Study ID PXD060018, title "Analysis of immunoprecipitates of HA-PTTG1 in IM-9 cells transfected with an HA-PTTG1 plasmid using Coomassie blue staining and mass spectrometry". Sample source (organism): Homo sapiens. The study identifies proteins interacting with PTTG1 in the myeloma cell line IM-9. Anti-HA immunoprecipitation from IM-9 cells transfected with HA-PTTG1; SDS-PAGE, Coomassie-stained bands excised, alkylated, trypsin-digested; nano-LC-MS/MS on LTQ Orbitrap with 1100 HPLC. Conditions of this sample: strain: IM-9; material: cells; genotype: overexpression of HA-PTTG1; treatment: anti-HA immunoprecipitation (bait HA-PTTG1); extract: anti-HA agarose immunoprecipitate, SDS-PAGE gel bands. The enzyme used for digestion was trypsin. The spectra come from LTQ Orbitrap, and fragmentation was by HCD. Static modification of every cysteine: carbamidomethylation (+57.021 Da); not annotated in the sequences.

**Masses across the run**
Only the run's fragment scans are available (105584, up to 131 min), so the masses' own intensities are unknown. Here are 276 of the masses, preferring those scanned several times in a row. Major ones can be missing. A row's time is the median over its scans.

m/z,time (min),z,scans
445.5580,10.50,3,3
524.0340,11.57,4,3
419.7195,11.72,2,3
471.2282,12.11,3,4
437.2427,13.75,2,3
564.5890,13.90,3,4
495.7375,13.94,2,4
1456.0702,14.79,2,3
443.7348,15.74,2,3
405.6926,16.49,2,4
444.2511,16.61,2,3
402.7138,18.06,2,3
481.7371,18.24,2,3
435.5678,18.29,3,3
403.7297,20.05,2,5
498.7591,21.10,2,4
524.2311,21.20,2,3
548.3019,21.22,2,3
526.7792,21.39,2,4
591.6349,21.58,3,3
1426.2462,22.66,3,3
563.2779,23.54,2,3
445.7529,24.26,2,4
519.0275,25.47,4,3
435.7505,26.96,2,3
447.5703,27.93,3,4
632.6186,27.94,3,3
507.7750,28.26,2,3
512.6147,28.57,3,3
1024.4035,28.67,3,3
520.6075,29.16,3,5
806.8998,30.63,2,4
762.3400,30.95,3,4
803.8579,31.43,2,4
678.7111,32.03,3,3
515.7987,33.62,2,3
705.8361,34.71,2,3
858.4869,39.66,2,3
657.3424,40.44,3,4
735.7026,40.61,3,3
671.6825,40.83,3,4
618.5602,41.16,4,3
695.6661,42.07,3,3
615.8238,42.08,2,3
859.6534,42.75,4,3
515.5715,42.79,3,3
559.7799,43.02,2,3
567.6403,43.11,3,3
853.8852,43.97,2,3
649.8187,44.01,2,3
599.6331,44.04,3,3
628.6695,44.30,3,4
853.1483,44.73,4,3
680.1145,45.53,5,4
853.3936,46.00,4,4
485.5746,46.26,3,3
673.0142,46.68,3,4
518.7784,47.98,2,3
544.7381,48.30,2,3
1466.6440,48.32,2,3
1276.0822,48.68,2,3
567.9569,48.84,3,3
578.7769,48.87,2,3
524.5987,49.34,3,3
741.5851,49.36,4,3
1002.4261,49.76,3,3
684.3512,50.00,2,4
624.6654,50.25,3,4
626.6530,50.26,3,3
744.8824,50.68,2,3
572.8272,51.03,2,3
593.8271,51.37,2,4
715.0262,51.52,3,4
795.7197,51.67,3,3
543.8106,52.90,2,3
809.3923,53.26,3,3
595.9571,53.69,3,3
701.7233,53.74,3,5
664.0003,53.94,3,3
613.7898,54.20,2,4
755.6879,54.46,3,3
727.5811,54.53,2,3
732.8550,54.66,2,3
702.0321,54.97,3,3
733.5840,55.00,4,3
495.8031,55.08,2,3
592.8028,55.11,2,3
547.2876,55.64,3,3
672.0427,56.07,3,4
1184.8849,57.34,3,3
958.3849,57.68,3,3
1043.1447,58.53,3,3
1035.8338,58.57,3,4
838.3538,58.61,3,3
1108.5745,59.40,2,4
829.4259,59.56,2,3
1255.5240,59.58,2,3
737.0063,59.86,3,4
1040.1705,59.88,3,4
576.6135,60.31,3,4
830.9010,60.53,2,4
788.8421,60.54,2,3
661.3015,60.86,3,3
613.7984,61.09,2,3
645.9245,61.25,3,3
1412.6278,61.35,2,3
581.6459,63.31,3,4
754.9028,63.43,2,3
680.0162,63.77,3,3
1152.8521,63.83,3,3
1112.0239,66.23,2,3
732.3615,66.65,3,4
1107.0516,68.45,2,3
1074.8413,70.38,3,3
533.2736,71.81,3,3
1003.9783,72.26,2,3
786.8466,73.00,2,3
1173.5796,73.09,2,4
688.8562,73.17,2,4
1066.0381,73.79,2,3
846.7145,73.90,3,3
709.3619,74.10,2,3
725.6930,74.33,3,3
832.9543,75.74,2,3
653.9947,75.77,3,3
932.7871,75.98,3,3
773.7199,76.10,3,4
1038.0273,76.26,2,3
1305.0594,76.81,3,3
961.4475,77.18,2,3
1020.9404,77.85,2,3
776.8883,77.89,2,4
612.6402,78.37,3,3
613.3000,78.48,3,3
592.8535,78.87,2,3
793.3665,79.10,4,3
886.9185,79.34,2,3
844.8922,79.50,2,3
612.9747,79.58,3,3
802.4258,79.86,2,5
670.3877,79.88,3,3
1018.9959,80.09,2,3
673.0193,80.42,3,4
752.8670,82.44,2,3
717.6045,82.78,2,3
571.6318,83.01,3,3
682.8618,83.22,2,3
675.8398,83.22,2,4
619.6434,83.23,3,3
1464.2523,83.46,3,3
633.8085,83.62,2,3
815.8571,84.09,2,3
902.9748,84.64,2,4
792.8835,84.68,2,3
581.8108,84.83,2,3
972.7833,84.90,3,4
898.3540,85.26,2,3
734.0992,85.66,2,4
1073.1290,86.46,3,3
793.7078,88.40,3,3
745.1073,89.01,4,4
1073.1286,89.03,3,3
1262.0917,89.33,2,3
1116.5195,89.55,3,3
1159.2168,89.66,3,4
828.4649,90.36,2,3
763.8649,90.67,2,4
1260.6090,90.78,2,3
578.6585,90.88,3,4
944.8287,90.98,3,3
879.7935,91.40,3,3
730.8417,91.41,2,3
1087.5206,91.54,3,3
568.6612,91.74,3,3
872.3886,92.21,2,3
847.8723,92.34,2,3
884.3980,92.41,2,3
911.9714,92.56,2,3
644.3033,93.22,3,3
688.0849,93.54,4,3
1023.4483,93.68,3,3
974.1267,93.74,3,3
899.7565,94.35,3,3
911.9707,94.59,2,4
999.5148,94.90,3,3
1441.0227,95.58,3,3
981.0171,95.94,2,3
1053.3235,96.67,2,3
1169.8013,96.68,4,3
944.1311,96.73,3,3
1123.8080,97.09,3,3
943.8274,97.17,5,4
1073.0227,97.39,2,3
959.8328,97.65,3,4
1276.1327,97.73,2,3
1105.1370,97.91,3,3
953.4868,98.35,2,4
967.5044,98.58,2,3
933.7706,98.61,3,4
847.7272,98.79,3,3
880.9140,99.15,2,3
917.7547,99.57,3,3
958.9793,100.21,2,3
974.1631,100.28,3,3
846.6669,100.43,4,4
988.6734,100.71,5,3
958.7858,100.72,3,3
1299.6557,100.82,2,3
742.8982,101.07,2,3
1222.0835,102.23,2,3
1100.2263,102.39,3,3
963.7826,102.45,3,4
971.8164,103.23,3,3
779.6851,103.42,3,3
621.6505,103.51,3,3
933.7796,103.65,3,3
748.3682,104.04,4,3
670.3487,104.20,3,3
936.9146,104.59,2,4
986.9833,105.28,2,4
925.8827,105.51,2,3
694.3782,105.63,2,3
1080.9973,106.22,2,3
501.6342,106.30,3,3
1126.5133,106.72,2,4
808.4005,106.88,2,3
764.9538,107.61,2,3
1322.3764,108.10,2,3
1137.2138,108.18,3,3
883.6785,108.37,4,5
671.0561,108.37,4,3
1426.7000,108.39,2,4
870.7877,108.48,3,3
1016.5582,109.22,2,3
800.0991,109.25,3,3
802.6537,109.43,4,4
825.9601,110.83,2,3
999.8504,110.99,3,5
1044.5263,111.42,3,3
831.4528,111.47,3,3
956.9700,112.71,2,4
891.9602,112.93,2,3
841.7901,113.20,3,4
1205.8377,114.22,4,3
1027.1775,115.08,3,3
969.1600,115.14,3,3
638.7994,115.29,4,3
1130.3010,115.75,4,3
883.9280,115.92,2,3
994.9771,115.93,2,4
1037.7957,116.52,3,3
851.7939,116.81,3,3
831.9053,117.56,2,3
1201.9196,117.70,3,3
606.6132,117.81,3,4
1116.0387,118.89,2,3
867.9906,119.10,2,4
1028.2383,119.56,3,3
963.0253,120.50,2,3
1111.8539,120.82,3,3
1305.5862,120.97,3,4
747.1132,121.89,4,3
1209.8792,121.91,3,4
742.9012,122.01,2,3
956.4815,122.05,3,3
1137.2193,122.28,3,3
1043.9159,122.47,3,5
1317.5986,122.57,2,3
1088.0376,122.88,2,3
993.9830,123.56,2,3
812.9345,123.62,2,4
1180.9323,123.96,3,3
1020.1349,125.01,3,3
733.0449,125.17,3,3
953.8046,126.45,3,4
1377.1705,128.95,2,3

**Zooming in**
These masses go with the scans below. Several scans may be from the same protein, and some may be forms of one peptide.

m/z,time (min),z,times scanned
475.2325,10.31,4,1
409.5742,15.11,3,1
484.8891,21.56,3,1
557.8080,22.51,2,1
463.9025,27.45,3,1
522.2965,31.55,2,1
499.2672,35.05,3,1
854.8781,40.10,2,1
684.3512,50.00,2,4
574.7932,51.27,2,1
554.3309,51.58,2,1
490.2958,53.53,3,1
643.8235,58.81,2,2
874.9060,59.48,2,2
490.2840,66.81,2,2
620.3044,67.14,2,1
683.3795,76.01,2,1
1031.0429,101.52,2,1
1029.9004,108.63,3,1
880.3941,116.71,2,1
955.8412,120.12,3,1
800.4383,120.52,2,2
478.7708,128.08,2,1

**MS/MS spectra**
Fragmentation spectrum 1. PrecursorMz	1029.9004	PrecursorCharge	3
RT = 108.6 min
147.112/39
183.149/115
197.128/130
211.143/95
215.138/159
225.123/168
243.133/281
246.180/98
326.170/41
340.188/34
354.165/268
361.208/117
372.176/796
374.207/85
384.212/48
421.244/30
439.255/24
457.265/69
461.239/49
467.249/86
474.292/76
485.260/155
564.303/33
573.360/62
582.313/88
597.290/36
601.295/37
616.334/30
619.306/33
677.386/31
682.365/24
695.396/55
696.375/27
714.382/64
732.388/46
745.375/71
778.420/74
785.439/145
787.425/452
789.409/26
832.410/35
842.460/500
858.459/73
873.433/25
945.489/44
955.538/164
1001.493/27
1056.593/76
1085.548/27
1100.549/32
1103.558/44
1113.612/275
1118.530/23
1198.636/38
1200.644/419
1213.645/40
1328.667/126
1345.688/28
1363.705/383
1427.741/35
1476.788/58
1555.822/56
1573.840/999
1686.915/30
Hits:
1. ELELVYARAQLELEVSKAQQLAEVEVK picked at isotope +2 - 90%
Fragment annotation: 147.112 y1; 215.138 a2; 225.123 b2-H2O; 243.133 b2; 246.180 y2; 354.165 b3-H2O; 372.176 b3; 457.265 y4-NH3; 467.249 b4-H2O; 474.292 y4; 485.260 b4

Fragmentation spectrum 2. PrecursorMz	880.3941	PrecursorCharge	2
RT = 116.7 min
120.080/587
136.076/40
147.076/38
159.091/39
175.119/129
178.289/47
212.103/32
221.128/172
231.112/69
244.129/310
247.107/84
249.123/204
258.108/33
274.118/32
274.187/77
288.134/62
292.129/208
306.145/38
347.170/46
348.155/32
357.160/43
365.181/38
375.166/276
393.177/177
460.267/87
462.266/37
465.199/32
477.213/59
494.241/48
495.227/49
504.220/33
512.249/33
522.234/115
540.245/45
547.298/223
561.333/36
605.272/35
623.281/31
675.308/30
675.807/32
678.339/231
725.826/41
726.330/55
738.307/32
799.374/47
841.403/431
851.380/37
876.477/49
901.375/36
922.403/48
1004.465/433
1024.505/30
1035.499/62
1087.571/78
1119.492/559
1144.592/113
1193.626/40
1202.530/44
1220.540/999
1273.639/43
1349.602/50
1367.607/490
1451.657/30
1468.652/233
Hits:
1. SGFTFTDYYMSWVR - 99%
Fragment annotation: 120.080 F immonium; 136.076 Y immonium; 159.091 W immonium; 175.119 y1; 221.128 int. FT-CO; 231.112 int. FT-H2O; 249.123 int. FT; 274.118 b3-H2O; 274.187 y2; 288.134 int. GFT-H2O; 292.129 b3; 306.145 int. GFT; 365.181 a4; 375.166 b4-H2O; 393.177 b4; 460.267 y3; 465.199 int. TFTD; 512.249 a5; 522.234 b5-H2O; 540.245 b5; 547.298 y4; 623.281 b6-H2O; 675.308 y10-H2O^2; 675.807 y10-H2O^2 isotope; 678.339 y5; 725.826 y11-H2O^2; 726.330 y11-H2O^2 isotope; 738.307 b7-H2O; 841.403 y6; 901.375 b8-H2O; 1004.465 y7; 1119.492 y8; 1202.530 y9-H2O; 1220.540 y9; 1349.602 y10-H2O; 1367.607 y10; 1468.652 y11

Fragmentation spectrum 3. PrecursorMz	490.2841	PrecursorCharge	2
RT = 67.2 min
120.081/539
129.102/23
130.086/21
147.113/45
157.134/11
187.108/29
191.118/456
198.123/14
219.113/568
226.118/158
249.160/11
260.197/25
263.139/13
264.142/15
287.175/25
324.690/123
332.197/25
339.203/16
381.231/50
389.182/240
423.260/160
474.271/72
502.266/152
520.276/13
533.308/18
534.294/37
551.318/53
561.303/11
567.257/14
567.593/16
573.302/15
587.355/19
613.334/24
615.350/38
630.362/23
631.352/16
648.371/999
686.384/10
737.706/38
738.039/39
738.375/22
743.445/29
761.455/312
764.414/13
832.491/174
Hits:
1. FALPQYLK - 99%
Fragment annotation: 120.081 F immonium; 129.102 y1-H2O; 130.086 y1-NH3; 147.113 y1; 191.118 a2; 198.123 int. PQ-CO; 219.113 b2; 226.118 int. PQ; 260.197 y2; 324.690 y5^2; 332.197 b3; 339.203 int. LPQ; 381.231 y6^2; 389.182 int. PQY; 423.260 y3; 502.266 int. LPQY; 533.308 y4-H2O; 534.294 y4-NH3; 551.318 y4; 648.371 y5; 761.455 y6; 832.491 y7

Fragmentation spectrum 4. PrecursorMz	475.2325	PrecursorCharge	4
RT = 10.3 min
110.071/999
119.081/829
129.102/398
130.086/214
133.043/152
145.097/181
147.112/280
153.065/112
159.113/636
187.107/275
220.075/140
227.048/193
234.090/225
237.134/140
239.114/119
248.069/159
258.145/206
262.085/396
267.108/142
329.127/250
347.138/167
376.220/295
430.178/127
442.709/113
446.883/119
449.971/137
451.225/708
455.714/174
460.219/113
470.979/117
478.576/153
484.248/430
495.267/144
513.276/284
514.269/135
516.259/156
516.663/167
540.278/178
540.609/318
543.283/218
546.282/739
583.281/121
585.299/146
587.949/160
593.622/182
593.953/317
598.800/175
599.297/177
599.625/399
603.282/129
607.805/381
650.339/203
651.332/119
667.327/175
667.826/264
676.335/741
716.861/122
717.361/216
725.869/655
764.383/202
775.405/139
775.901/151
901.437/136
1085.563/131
Hits:
1. TCSVVHEALHNHHTQK - 99%
Fragment annotation: 110.071 H immonium; 129.102 y1-H2O; 130.086 y1-NH3; 133.043 C(cam) immonium; 147.112 y1; 159.113 int. SV-CO; 187.107 int. SV; 220.075 int. CS-CO; 234.090 a2; 237.134 int. VH; 239.114 int. HT; 248.069 int. CS; 258.145 y2-NH3; 262.085 b2; 267.108 int. HE; 329.127 int. CSV-H2O; 347.138 int. CSV; 376.220 y3; 430.178 b4-H2O; 449.971 y15^4; 451.225 y7^2; 470.979 parent-NH3^4; 484.248 y12^3; 495.267 y4-H2O; 513.276 y4; 543.283 y9^2; 546.282 y14^3; 598.800 y10-H2O^2; 599.297 y10-NH3^2; 599.625 y15^3; 607.805 y10^2; 650.339 y5; 667.327 y11-H2O^2; 667.826 y11-NH3^2; 676.335 y11^2; 716.861 y12-H2O^2; 717.361 y12-NH3^2; 725.869 y12^2; 764.383 y6; 775.405 y13^2; 775.901 y13^2 isotope; 901.437 y7; 1085.563 y9

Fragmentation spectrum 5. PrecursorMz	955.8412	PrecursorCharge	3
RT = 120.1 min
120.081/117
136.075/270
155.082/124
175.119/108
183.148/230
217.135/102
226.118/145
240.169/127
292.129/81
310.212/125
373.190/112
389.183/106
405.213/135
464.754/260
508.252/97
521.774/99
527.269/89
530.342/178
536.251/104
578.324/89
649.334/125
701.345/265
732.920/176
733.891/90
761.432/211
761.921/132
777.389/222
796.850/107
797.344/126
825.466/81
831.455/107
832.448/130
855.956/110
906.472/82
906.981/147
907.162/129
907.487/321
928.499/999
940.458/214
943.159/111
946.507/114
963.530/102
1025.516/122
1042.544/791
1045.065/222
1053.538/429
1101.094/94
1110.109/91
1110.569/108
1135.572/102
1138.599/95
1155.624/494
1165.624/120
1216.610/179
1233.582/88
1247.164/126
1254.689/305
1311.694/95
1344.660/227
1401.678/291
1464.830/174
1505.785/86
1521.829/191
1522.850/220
Hits:
1. FPQYLQYLYQGPIVLNPWDQVKR - 85%
2. PFQYLQYLYQGPIVLNPWDQVKR - 15%
Two adjacent residues could be the other way round.
Fragment annotation under the best match: 120.081 F immonium; 136.075 Y immonium; 155.082 int. GP; 175.119 y1; 217.135 a2; 226.118 int. PQ; 292.129 int. QY; 310.212 int. PIV; 373.190 b3; 389.183 int. PQY; 405.213 int. QYL; 464.754 y7^2; 508.252 a4; 521.774 y8^2; 530.342 y4; 536.251 b4; 578.324 y9^2; 649.334 b5; 732.920 y12^2; 761.432 y13^2; 777.389 b6; 825.466 y14^2; 831.455 y6; 906.981 y15^2; 928.499 y7; 940.458 b7; 963.530 y16^2; 1025.516 y8-NH3; 1042.544 y8; 1045.065 y17^2; 1053.538 b8; 1138.599 y9-NH3; 1155.624 y9; 1165.624 y19^2; 1216.610 b9; 1247.164 y20^2; 1254.689 y10; 1344.660 b10; 1401.678 b11; 1464.830 y12; 1521.829 y13

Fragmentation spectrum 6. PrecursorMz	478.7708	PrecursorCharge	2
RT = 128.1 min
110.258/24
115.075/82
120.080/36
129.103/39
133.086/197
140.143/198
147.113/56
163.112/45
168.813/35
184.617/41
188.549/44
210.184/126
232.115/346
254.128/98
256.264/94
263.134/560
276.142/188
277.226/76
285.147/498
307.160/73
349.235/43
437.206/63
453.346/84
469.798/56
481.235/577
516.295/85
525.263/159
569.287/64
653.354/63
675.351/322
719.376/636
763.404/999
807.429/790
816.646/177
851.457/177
Hits: unknown

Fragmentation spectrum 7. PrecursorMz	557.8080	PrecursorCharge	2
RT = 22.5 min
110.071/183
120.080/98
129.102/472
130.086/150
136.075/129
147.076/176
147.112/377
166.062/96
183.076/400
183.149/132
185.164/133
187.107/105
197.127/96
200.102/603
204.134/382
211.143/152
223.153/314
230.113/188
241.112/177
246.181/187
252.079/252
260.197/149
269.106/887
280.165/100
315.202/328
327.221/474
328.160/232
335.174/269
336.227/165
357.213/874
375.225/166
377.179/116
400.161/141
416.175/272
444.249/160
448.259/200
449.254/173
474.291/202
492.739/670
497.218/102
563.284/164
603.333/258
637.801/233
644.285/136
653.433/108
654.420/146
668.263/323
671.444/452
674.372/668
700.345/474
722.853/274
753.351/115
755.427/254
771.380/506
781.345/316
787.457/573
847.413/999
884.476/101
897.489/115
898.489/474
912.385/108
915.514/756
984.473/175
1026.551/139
Hits:
1. AQQLAEVEVK - 99%
Fragment annotation: 129.102 y1-H2O; 130.086 y1-NH3; 147.112 y1; 183.076 b2-NH3; 200.102 b2; 246.181 y2; 328.160 b3; 357.213 y3-H2O; 375.225 y3; 449.254 y8-H2O^2; 474.291 y4; 603.333 y5; 674.372 y6; 787.457 y7; 898.489 y8-NH3; 915.514 y8; 1026.551 y9-NH3

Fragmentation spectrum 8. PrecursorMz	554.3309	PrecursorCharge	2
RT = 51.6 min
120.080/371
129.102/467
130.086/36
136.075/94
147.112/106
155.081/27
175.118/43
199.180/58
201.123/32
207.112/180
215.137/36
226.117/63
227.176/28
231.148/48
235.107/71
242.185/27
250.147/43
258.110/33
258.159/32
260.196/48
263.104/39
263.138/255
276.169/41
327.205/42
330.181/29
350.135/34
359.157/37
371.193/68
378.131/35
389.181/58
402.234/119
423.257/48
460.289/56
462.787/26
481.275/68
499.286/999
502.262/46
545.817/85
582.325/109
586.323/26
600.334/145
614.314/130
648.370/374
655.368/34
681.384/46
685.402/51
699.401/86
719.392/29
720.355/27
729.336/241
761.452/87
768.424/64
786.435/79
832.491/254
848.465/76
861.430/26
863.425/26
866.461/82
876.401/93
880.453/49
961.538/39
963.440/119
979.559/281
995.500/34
Compared with scan 3, the neutral mass is about 128.09 Da heavier. The peaks in common include scan 3's y1, y2, y3, y5, y6 and y7. Shifted by that mass: that scan's b3 to 460.289 (b4 here).
Hits:
1. KFALPQYLK - 99%
Fragment annotation: 120.080 F immonium; 129.102 y1-H2O; 130.086 y1-NH3; 136.075 Y immonium; 147.112 y1; 242.185 y2-H2O; 258.159 b2-H2O; 260.196 y2; 276.169 b2; 330.181 b3-NH3; 389.181 int. PQY; 423.257 y3; 460.289 b4; 481.275 b8^2; 502.262 int. LPQY; 545.817 parent-NH3^2; 648.370 y5; 685.402 b6; 761.452 y6; 832.491 y7; 848.465 b7; 961.538 b8; 979.559 y8

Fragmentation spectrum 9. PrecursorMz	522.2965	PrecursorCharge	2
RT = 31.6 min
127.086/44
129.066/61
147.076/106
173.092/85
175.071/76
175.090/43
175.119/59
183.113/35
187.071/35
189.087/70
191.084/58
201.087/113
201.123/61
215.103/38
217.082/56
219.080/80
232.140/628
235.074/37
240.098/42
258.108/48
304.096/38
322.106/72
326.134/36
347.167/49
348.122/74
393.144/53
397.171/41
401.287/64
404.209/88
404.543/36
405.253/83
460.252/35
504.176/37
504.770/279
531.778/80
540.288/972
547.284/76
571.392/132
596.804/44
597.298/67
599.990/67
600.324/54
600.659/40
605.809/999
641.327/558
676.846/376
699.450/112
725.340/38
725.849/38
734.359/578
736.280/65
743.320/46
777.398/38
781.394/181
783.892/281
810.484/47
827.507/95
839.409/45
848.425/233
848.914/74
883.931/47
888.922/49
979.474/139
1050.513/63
Hits:
1. SEQQGLLLR - 75%
2. something else - 25%
Fragment annotation: 175.119 y1; 189.087 a2; 217.082 b2; 401.287 y3; 571.392 y5; 699.450 y6; 810.484 y7-NH3; 827.507 y7

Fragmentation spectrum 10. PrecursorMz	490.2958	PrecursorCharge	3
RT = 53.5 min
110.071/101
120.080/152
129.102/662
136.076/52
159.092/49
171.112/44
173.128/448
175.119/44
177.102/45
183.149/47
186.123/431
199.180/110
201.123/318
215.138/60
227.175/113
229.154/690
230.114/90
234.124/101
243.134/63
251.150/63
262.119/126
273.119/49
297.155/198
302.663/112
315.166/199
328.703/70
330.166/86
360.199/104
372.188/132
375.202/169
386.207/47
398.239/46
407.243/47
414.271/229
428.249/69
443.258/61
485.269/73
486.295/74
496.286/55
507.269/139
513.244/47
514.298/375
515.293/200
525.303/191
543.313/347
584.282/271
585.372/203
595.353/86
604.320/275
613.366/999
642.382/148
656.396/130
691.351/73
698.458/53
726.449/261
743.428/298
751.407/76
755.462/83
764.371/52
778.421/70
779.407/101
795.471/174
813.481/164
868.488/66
Hits:
1. KLGGSAVISLEGKPL - 99%
Fragment annotation: 171.112 int. LG; 173.128 int. IS-CO; 186.123 int. GK; 201.123 int. IS; 215.138 int. LE-CO; 229.154 y2; 243.134 int. LE; 273.119 int. GGSA; 297.155 int. EGK-H2O; 315.166 int. EGK; 328.703 y6^2; 330.166 int. SLE; 398.239 b9-H2O^2; 407.243 b9^2; 414.271 y4; 428.249 int. LEGK; 443.258 b5; 496.286 b6-H2O; 514.298 b6; 525.303 y5-H2O; 543.313 y5; 585.372 a7; 595.353 b7-H2O; 613.366 b7; 656.396 y6; 698.458 a8; 726.449 b8; 743.428 y7; 795.471 b9-H2O; 813.481 b9

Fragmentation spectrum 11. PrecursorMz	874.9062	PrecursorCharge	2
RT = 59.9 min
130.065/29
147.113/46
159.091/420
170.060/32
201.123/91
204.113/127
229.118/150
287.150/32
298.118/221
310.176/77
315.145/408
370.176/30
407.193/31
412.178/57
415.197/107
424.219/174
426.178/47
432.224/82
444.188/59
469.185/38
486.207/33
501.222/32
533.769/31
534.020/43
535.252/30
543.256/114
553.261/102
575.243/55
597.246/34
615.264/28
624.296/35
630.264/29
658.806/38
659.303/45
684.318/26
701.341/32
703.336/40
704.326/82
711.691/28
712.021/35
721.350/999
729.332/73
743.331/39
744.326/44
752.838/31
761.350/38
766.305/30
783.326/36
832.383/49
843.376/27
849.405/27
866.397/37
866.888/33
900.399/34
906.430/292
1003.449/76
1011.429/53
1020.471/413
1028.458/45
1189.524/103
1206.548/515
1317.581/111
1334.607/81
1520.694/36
Hits:
1. VEWQWNGQPAENYK - 99%
Fragment annotation: 147.113 y1; 159.091 W immonium; 201.123 a2; 229.118 b2; 287.150 int. WQ-CO; 310.176 y2; 315.145 int. WQ; 407.193 y3-NH3; 415.197 b3; 424.219 y3; 426.178 int. EWQ-H2O; 444.188 int. EWQ; 486.207 int. QWNG; 501.222 int. WQW; 535.252 y4-H2O; 543.256 b4; 553.261 y4; 575.243 int. PAENY; 615.264 int. WQWN; 624.296 y5; 630.264 int. EWQW; 658.806 y11-H2O^2; 659.303 y11-H2O^2 isotope; 701.341 a5; 703.336 y6-H2O; 704.326 y6-NH3; 721.350 y6; 729.332 b5; 832.383 y7-NH3; 843.376 b6; 849.405 y7; 866.397 parent-NH3^2; 900.399 b7; 906.430 y8; 1003.449 y9-NH3; 1011.429 b8-NH3; 1020.471 y9; 1028.458 b8; 1189.524 y10-NH3; 1206.548 y10; 1317.581 y11-NH3; 1334.607 y11; 1520.694 y12

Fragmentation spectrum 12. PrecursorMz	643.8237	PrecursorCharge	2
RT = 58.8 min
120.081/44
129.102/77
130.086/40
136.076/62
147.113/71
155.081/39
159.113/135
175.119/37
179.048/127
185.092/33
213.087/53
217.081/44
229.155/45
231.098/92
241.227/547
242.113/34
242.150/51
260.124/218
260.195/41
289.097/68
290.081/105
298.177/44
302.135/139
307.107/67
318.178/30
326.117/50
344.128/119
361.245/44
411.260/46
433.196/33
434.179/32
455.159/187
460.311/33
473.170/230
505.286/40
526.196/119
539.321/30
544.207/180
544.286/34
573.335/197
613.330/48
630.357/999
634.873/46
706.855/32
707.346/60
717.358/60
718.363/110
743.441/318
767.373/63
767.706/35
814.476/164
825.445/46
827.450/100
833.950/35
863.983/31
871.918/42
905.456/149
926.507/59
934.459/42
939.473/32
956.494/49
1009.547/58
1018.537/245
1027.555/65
Hits:
1. (pyro)-QMTEAIGPSTIR - 99%
Fragment annotation: 155.081 int. GP; 175.119 y1; 185.092 int. PS; 213.087 int. TE-H2O; 231.098 int. TE; 242.113 int. GPS; 242.150 int. AIG; 302.135 int. TEA; 326.117 b3-H2O; 344.128 b3; 455.159 b4-H2O; 473.170 b4; 526.196 b5-H2O; 544.207 b5; 573.335 y5; 613.330 y6-NH3; 630.357 y6; 743.441 y7; 814.476 y8

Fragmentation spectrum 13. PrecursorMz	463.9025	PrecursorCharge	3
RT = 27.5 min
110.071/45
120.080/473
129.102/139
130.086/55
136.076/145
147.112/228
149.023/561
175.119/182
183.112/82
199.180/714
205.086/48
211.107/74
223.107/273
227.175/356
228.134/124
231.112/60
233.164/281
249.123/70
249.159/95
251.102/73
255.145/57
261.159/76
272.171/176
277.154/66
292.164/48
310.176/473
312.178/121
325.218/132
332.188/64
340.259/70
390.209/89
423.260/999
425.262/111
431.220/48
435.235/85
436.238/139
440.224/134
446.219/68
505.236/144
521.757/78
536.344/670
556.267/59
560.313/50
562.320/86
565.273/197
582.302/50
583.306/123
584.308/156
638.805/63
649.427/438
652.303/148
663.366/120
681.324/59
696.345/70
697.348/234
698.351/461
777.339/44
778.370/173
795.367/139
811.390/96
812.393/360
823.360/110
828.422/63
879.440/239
Hits:
1. LFSSQYGKM(ox)ANK - 65%
2. something else - 35%
Fragment annotation: 120.080 F immonium; 129.102 y1-H2O; 130.086 y1-NH3; 136.076 Y immonium; 147.112 y1; 233.164 a2; 261.159 b2; 332.188 y3; 521.757 y9^2; 556.267 b10-H2O^2; 565.273 b10^2; 638.805 y11^2

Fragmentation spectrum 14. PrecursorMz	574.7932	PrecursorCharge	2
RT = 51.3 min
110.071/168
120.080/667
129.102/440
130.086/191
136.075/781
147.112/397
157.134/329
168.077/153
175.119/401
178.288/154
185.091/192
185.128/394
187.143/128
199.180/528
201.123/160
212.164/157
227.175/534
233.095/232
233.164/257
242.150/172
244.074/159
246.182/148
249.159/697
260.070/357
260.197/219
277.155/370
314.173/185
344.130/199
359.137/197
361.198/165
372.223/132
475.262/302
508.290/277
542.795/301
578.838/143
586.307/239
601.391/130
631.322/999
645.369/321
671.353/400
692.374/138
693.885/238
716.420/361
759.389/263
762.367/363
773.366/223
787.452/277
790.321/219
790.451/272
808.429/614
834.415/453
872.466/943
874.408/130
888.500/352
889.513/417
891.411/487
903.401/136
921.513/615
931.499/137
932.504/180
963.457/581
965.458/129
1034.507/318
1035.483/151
Hits:
1. EMTADVIELK - 90%
Fragment annotation: 129.102 y1-H2O; 130.086 y1-NH3; 147.112 y1; 233.095 a2; 260.197 y2; 344.130 b3-H2O; 601.391 y5; 716.420 y6; 787.452 y7; 888.500 y8

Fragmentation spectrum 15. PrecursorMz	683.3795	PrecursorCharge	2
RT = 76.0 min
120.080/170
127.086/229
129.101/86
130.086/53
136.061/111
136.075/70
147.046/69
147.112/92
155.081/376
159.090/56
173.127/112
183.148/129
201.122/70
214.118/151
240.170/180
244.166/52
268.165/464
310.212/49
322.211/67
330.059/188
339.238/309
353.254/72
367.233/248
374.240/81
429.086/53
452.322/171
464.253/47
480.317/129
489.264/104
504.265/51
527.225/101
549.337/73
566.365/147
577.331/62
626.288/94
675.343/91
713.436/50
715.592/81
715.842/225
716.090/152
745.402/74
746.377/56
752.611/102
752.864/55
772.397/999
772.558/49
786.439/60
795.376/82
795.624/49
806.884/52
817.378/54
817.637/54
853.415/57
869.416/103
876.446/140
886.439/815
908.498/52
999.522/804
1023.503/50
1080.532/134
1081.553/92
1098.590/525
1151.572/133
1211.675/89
Hits:
1. GPIVLNPWDQVK - 99%
Fragment annotation: 127.086 a2; 129.101 y1-H2O; 130.086 y1-NH3; 147.112 y1; 155.081 b2; 159.090 W immonium; 240.170 a3; 268.165 b3; 310.212 int. PIV; 339.238 a4; 367.233 b4; 374.240 y3; 452.322 a5; 480.317 b5; 489.264 y4; 527.225 int. PWDQ; 577.331 b6-NH3; 626.288 int. PWDQV; 675.343 y5; 772.397 y6; 869.416 y7-NH3; 886.439 y7; 999.522 y8; 1098.590 y9; 1211.675 y10

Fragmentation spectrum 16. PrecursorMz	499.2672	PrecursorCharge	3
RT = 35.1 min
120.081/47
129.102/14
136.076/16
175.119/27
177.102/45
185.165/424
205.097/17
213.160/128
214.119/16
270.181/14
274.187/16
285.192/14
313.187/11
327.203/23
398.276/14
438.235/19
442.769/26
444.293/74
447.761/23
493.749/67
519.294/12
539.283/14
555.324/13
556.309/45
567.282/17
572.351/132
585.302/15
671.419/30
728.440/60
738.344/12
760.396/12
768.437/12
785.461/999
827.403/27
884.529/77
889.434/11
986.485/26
Hits:
1. KALNEINQFYQK - 90%
Fragment annotation: 120.081 F immonium; 129.102 y1-H2O; 136.076 Y immonium; 438.235 y3; 539.283 b5-NH3; 556.309 b5; 585.302 y4; 827.403 y6

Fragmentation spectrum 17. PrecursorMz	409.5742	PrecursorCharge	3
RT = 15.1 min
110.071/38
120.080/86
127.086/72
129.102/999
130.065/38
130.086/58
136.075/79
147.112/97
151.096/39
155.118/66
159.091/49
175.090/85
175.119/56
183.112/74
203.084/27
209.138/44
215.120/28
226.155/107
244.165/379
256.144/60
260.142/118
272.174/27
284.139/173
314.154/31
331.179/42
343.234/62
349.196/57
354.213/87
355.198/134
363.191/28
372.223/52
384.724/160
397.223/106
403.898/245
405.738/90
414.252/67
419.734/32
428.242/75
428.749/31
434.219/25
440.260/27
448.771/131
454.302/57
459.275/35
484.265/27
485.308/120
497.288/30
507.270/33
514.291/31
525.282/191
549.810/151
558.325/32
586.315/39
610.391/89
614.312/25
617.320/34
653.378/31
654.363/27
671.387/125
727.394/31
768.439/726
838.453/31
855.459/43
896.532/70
Hits:
1. KAMKPWIQPK - 99%
Fragment annotation: 129.102 y1-H2O; 130.086 y1-NH3; 147.112 y1; 159.091 W immonium; 175.090 int. AM-CO; 183.112 b2-NH3; 203.084 int. AM; 226.155 y2-H2O; 244.165 y2; 256.144 int. PW-CO; 260.142 int. MK; 284.139 int. PW; 314.154 b3-NH3; 331.179 b3; 354.213 y3-H2O; 355.198 y3-NH3; 363.191 b6-NH3^2; 372.223 y3; 384.724 y6^2; 397.223 int. PWI; 403.898 parent-NH3^3; 419.734 b7-NH3^2; 440.260 y7-NH3^2; 448.771 y7^2; 459.275 b4; 485.308 y4; 514.291 y8^2; 525.282 int. PWIQ; 549.810 y9^2; 654.363 y5-NH3; 671.387 y5; 768.439 y6; 896.532 y7

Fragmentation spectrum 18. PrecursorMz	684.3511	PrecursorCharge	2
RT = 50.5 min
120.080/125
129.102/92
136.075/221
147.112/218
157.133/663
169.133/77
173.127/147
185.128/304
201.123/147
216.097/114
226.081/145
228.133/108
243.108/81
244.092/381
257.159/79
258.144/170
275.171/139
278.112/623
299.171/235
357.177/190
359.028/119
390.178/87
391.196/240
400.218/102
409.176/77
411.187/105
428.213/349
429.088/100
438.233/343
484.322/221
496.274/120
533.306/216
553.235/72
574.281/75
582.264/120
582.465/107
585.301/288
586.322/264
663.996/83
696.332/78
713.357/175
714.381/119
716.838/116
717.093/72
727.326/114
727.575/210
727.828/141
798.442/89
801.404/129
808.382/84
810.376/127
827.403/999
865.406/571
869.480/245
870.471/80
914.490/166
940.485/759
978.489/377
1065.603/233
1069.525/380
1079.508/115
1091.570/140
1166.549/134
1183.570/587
Compared with scan 16, this peptide measures about 128.09 Da lighter. Recurring here: that scan's y3, y4 and y6. Shifted by that mass: scan 16's b5 to 428.213 (b4 here).
Hits:
1. ALNEINQFYQK - 99%
Fragment annotation: 120.080 F immonium; 129.102 y1-H2O; 136.075 Y immonium; 147.112 y1; 157.133 a2; 185.128 b2; 216.097 int. NE-CO; 226.081 int. NE-H2O; 228.133 int. LN; 243.108 int. NQ; 244.092 int. NE; 257.159 y2-H2O; 258.144 y2-NH3; 275.171 y2; 299.171 b3; 357.177 int. LNE; 390.178 int. NQF; 400.218 a4; 411.187 b4-NH3; 428.213 b4; 438.233 y3; 553.235 int. NQFY; 585.301 y4; 696.332 y5-NH3; 713.357 y5; 810.376 y6-NH3; 827.403 y6; 940.485 y7; 1069.525 y8; 1166.549 y9-NH3; 1183.570 y9

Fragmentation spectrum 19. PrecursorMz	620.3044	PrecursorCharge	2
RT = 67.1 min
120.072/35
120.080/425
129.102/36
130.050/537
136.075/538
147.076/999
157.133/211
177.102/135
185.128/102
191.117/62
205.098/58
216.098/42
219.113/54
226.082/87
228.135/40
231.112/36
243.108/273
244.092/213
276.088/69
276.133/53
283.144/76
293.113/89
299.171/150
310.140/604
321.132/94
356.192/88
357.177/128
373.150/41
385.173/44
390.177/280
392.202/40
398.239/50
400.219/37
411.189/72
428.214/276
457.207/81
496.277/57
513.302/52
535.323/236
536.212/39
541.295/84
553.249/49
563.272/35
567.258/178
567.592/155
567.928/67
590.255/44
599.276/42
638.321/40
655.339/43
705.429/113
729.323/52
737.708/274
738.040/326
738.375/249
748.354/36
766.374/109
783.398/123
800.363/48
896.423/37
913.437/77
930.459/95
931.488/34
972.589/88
Relative to scan 18, this peptide measures about 128.09 Da lighter. Recurring here: that scan's b2, b3 and b4. Shifted by that mass: scan 18's y2 to 147.076 (y1 here), y3 to 310.140 (y2 here), y4 to 457.207 (y3 here).
Hits:
1. ALNEINQFYQ - 99%
Fragment annotation: 120.080 F immonium; 130.050 y1-NH3; 136.075 Y immonium; 147.076 y1; 157.133 a2; 185.128 b2; 216.098 int. NE-CO; 226.082 int. NE-H2O; 228.135 int. LN; 243.108 int. NQ; 244.092 int. NE; 276.133 int. QF; 293.113 y2-NH3; 299.171 b3; 310.140 y2; 356.192 int. INQ; 357.177 int. LNE; 390.177 int. NQF; 400.219 a4; 411.189 b4-NH3; 428.214 b4; 457.207 y3; 513.302 a5; 541.295 b5; 567.258 y4-H2O; 655.339 b6; 766.374 b7-NH3; 783.398 b7; 913.437 b8-NH3; 930.459 b8

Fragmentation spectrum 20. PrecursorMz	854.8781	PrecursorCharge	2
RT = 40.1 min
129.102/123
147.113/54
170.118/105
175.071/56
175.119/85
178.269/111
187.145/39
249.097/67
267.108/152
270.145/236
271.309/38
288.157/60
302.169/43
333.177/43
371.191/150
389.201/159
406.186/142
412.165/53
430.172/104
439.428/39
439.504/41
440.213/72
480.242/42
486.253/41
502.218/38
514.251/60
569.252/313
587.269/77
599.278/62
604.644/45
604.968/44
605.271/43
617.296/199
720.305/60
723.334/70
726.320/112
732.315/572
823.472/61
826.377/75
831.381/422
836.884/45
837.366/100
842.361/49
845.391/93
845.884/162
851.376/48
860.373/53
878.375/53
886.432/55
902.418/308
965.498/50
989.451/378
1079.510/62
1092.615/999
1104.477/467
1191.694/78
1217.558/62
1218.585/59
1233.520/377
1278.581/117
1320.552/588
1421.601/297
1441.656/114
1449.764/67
Hits:
1. SSLTSEDSAVYYCAR - 99%
Fragment annotation: 175.071 b2; 175.119 y1; 270.145 b3-H2O; 288.157 b3; 302.169 int. SLT; 371.191 b4-H2O; 389.201 b4; 406.186 y3; 569.252 y4; 587.269 b6-H2O; 720.305 b7; 732.315 y5; 831.381 y6; 878.375 b9; 902.418 y7; 989.451 y8; 1104.477 y9; 1233.520 y10; 1320.552 y11; 1421.601 y12

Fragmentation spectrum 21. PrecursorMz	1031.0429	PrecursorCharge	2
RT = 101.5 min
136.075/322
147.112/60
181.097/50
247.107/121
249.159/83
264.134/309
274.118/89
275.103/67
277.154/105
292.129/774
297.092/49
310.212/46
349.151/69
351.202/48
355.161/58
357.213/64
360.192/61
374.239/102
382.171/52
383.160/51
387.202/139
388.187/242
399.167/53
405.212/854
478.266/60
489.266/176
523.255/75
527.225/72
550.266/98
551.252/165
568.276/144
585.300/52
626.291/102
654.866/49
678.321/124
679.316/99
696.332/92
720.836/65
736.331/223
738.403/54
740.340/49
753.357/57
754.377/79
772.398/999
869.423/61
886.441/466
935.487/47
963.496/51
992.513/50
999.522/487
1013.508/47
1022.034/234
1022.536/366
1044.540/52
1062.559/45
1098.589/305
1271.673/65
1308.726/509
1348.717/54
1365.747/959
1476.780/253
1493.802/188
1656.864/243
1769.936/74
Compared with scan 15, this peptide measures about 695.33 Da heavier. Recurring here: that scan's y1, y3, y4, y6, y7, y8 and y9. Shifted by that mass: that scan's b3 to 963.496 (b8 here), b4 to 1062.559 (b9 here).
Hits:
1. QYLYQGPIVLNPWDQVK - 99%
Fragment annotation: 136.075 Y immonium; 147.112 y1; 249.159 int. YL-CO; 264.134 a2; 274.118 b2-H2O; 275.103 b2-NH3; 277.154 int. YL; 292.129 b2; 310.212 int. PIV; 349.151 int. YQG; 357.213 y3-NH3; 374.239 y3; 387.202 b3-H2O; 388.187 b3-NH3; 399.167 int. PWD; 405.212 b3; 489.266 y4; 527.225 int. PWDQ; 550.266 b4-H2O; 551.252 b4-NH3; 568.276 b4; 626.291 int. PWDQV; 654.866 y11^2; 678.321 b5-H2O; 696.332 b5; 736.331 b6-NH3; 738.403 y13-H2O^2; 753.357 b6; 754.377 y6-H2O; 772.398 y6; 886.441 y7; 963.496 b8; 999.522 y8; 1022.034 parent-H2O^2; 1022.536 parent-NH3^2; 1044.540 b9-H2O; 1062.559 b9; 1098.589 y9; 1271.673 b11-H2O; 1308.726 y11; 1348.717 y12-NH3; 1365.747 y12; 1476.780 y13-NH3; 1493.802 y13; 1656.864 y14; 1769.936 y15

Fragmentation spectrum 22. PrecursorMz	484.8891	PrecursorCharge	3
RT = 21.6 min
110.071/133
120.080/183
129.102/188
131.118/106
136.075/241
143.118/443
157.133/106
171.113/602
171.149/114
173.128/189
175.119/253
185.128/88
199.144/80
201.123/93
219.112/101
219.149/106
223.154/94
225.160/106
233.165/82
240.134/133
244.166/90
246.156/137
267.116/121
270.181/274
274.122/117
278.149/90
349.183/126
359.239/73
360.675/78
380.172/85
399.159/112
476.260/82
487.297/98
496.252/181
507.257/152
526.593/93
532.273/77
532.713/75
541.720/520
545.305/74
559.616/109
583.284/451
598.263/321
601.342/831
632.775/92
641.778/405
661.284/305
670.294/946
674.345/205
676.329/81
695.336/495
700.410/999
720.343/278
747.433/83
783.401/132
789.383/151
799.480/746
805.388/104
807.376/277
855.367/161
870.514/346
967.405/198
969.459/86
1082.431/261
Hits:
1. LGSLDCSHSFSSR - 99%
Fragment annotation: 110.071 H immonium; 120.080 F immonium; 143.118 a2; 171.113 b2; 173.128 int. SL-CO; 175.119 y1; 201.123 int. SL; 240.134 b3-H2O; 349.183 y3; 360.675 y6^2; 496.252 y4; 532.713 y9-H2O^2; 541.720 y9^2; 583.284 y5; 598.263 y10^2; 632.775 y11-H2O^2; 641.778 y11^2; 661.284 y12-H2O^2; 670.294 y12^2; 720.343 y6; 807.376 y7; 967.405 y8; 1082.431 y9
Likely also present: VAVVNQIAR/2 at m/z 485.30, with 246.156 y2; 270.181 b3; 359.239 y3; 487.297 y4; 601.342 y5; 700.410 y6; 799.480 y7; 870.514 y8

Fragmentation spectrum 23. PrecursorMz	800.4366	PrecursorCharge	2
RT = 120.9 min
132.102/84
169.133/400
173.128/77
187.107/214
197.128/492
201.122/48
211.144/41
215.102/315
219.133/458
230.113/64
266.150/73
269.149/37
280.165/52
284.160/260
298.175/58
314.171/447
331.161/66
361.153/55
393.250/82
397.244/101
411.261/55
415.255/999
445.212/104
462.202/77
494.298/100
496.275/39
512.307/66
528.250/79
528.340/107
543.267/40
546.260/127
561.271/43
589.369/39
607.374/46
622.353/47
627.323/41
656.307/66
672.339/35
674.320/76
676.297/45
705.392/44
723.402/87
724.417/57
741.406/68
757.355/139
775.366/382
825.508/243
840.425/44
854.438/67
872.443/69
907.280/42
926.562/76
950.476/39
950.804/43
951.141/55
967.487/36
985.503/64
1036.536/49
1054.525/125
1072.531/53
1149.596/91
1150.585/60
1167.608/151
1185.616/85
Hits:
1. DVVMTQTPLSLPVSL - 99%
Fragment annotation: 132.102 y1; 169.133 int. PV-CO; 187.107 a2; 197.128 int. PV; 201.122 y2-H2O; 211.144 int. PL; 215.102 b2; 219.133 y2; 230.113 int. TQ; 266.150 int. PVS-H2O; 280.165 int. PLS-H2O; 284.160 int. PVS; 298.175 int. PLS; 314.171 b3; 331.161 int. TQT; 361.153 int. MTQ; 397.244 y4-H2O; 411.261 int. PLSL; 415.255 y4; 445.212 b4; 462.202 int. MTQT; 528.250 b5-H2O; 528.340 y5; 546.260 b5; 656.307 b6-H2O; 674.320 b6; 757.355 b7-H2O; 775.366 b7; 825.508 y8; 926.562 y9; 967.487 b9-H2O; 985.503 b9; 1054.525 b10-H2O; 1072.531 b10; 1167.608 b11-H2O; 1185.616 b11

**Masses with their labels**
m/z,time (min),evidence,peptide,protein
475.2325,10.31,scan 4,TCSVVHEALHNHHTQK,-
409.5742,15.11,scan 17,KAMKPWIQPK,"CSN1S2 of Bos taurus, a contaminant"
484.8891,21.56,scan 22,LGSLDCSHSFSSR,TNRC6A
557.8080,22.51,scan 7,AQQLAEVEVK,MVP
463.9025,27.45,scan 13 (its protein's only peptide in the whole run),LFSSQYGKM(ox)ANK (uncertain),"RGPD3 (or a close relative), if the peptide is right (rests on one peptide)"
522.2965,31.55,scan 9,SEQQGLLLR (uncertain),"MVP, if the peptide is right"
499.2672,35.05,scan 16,KALNEINQFYQK,"CSN1S2 of Bos taurus, a contaminant"
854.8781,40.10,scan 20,SSLTSEDSAVYYCAR,-
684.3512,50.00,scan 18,ALNEINQFYQK,"CSN1S2 of Bos taurus, a contaminant"
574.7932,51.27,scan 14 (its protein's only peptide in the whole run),EMTADVIELK,IARS2 (rests on one peptide)
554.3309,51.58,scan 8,KFALPQYLK,"CSN1S2 of Bos taurus, a contaminant"
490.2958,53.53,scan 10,KLGGSAVISLEGKPL,CFL1
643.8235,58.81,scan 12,(pyro)-QMTEAIGPSTIR,MVP
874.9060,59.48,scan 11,VEWQWNGQPAENYK,-
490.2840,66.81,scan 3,FALPQYLK,"CSN1S2 of Bos taurus, a contaminant"
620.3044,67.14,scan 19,ALNEINQFYQ,"CSN1S2 of Bos taurus, a contaminant"
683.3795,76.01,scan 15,GPIVLNPWDQVK,"CSN1S2 of Bos taurus, a contaminant"
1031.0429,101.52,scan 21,QYLYQGPIVLNPWDQVK,"CSN1S2 of Bos taurus, a contaminant"
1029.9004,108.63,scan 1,ELELVYARAQLELEVSKAQQLAEVEVK picked at isotope +2,MVP
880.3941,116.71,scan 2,SGFTFTDYYMSWVR,-
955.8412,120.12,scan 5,FPQYLQYLYQGPIVLNPWDQVKR,"CSN1S2 of Bos taurus, a contaminant"
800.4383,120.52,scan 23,DVVMTQTPLSLPVSL,-
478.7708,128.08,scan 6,unlabelled,-

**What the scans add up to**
- Scans 1, 7 and 12: 3 peptides of Major vault protein (MVP, Q14764). These scans cover residues 767-793 and 797-808 of its 893 residues. Scan 9 may belong here too.
- Scans 3, 5, 8, 15, 16, 17, 18, 19 and 21: 9 peptides of Alpha-S2-casein (CSN1S2, P02663, Bos taurus), a common contaminant. These scans cover residues 95-129, 188-196 and 203-212 of its 222 residues.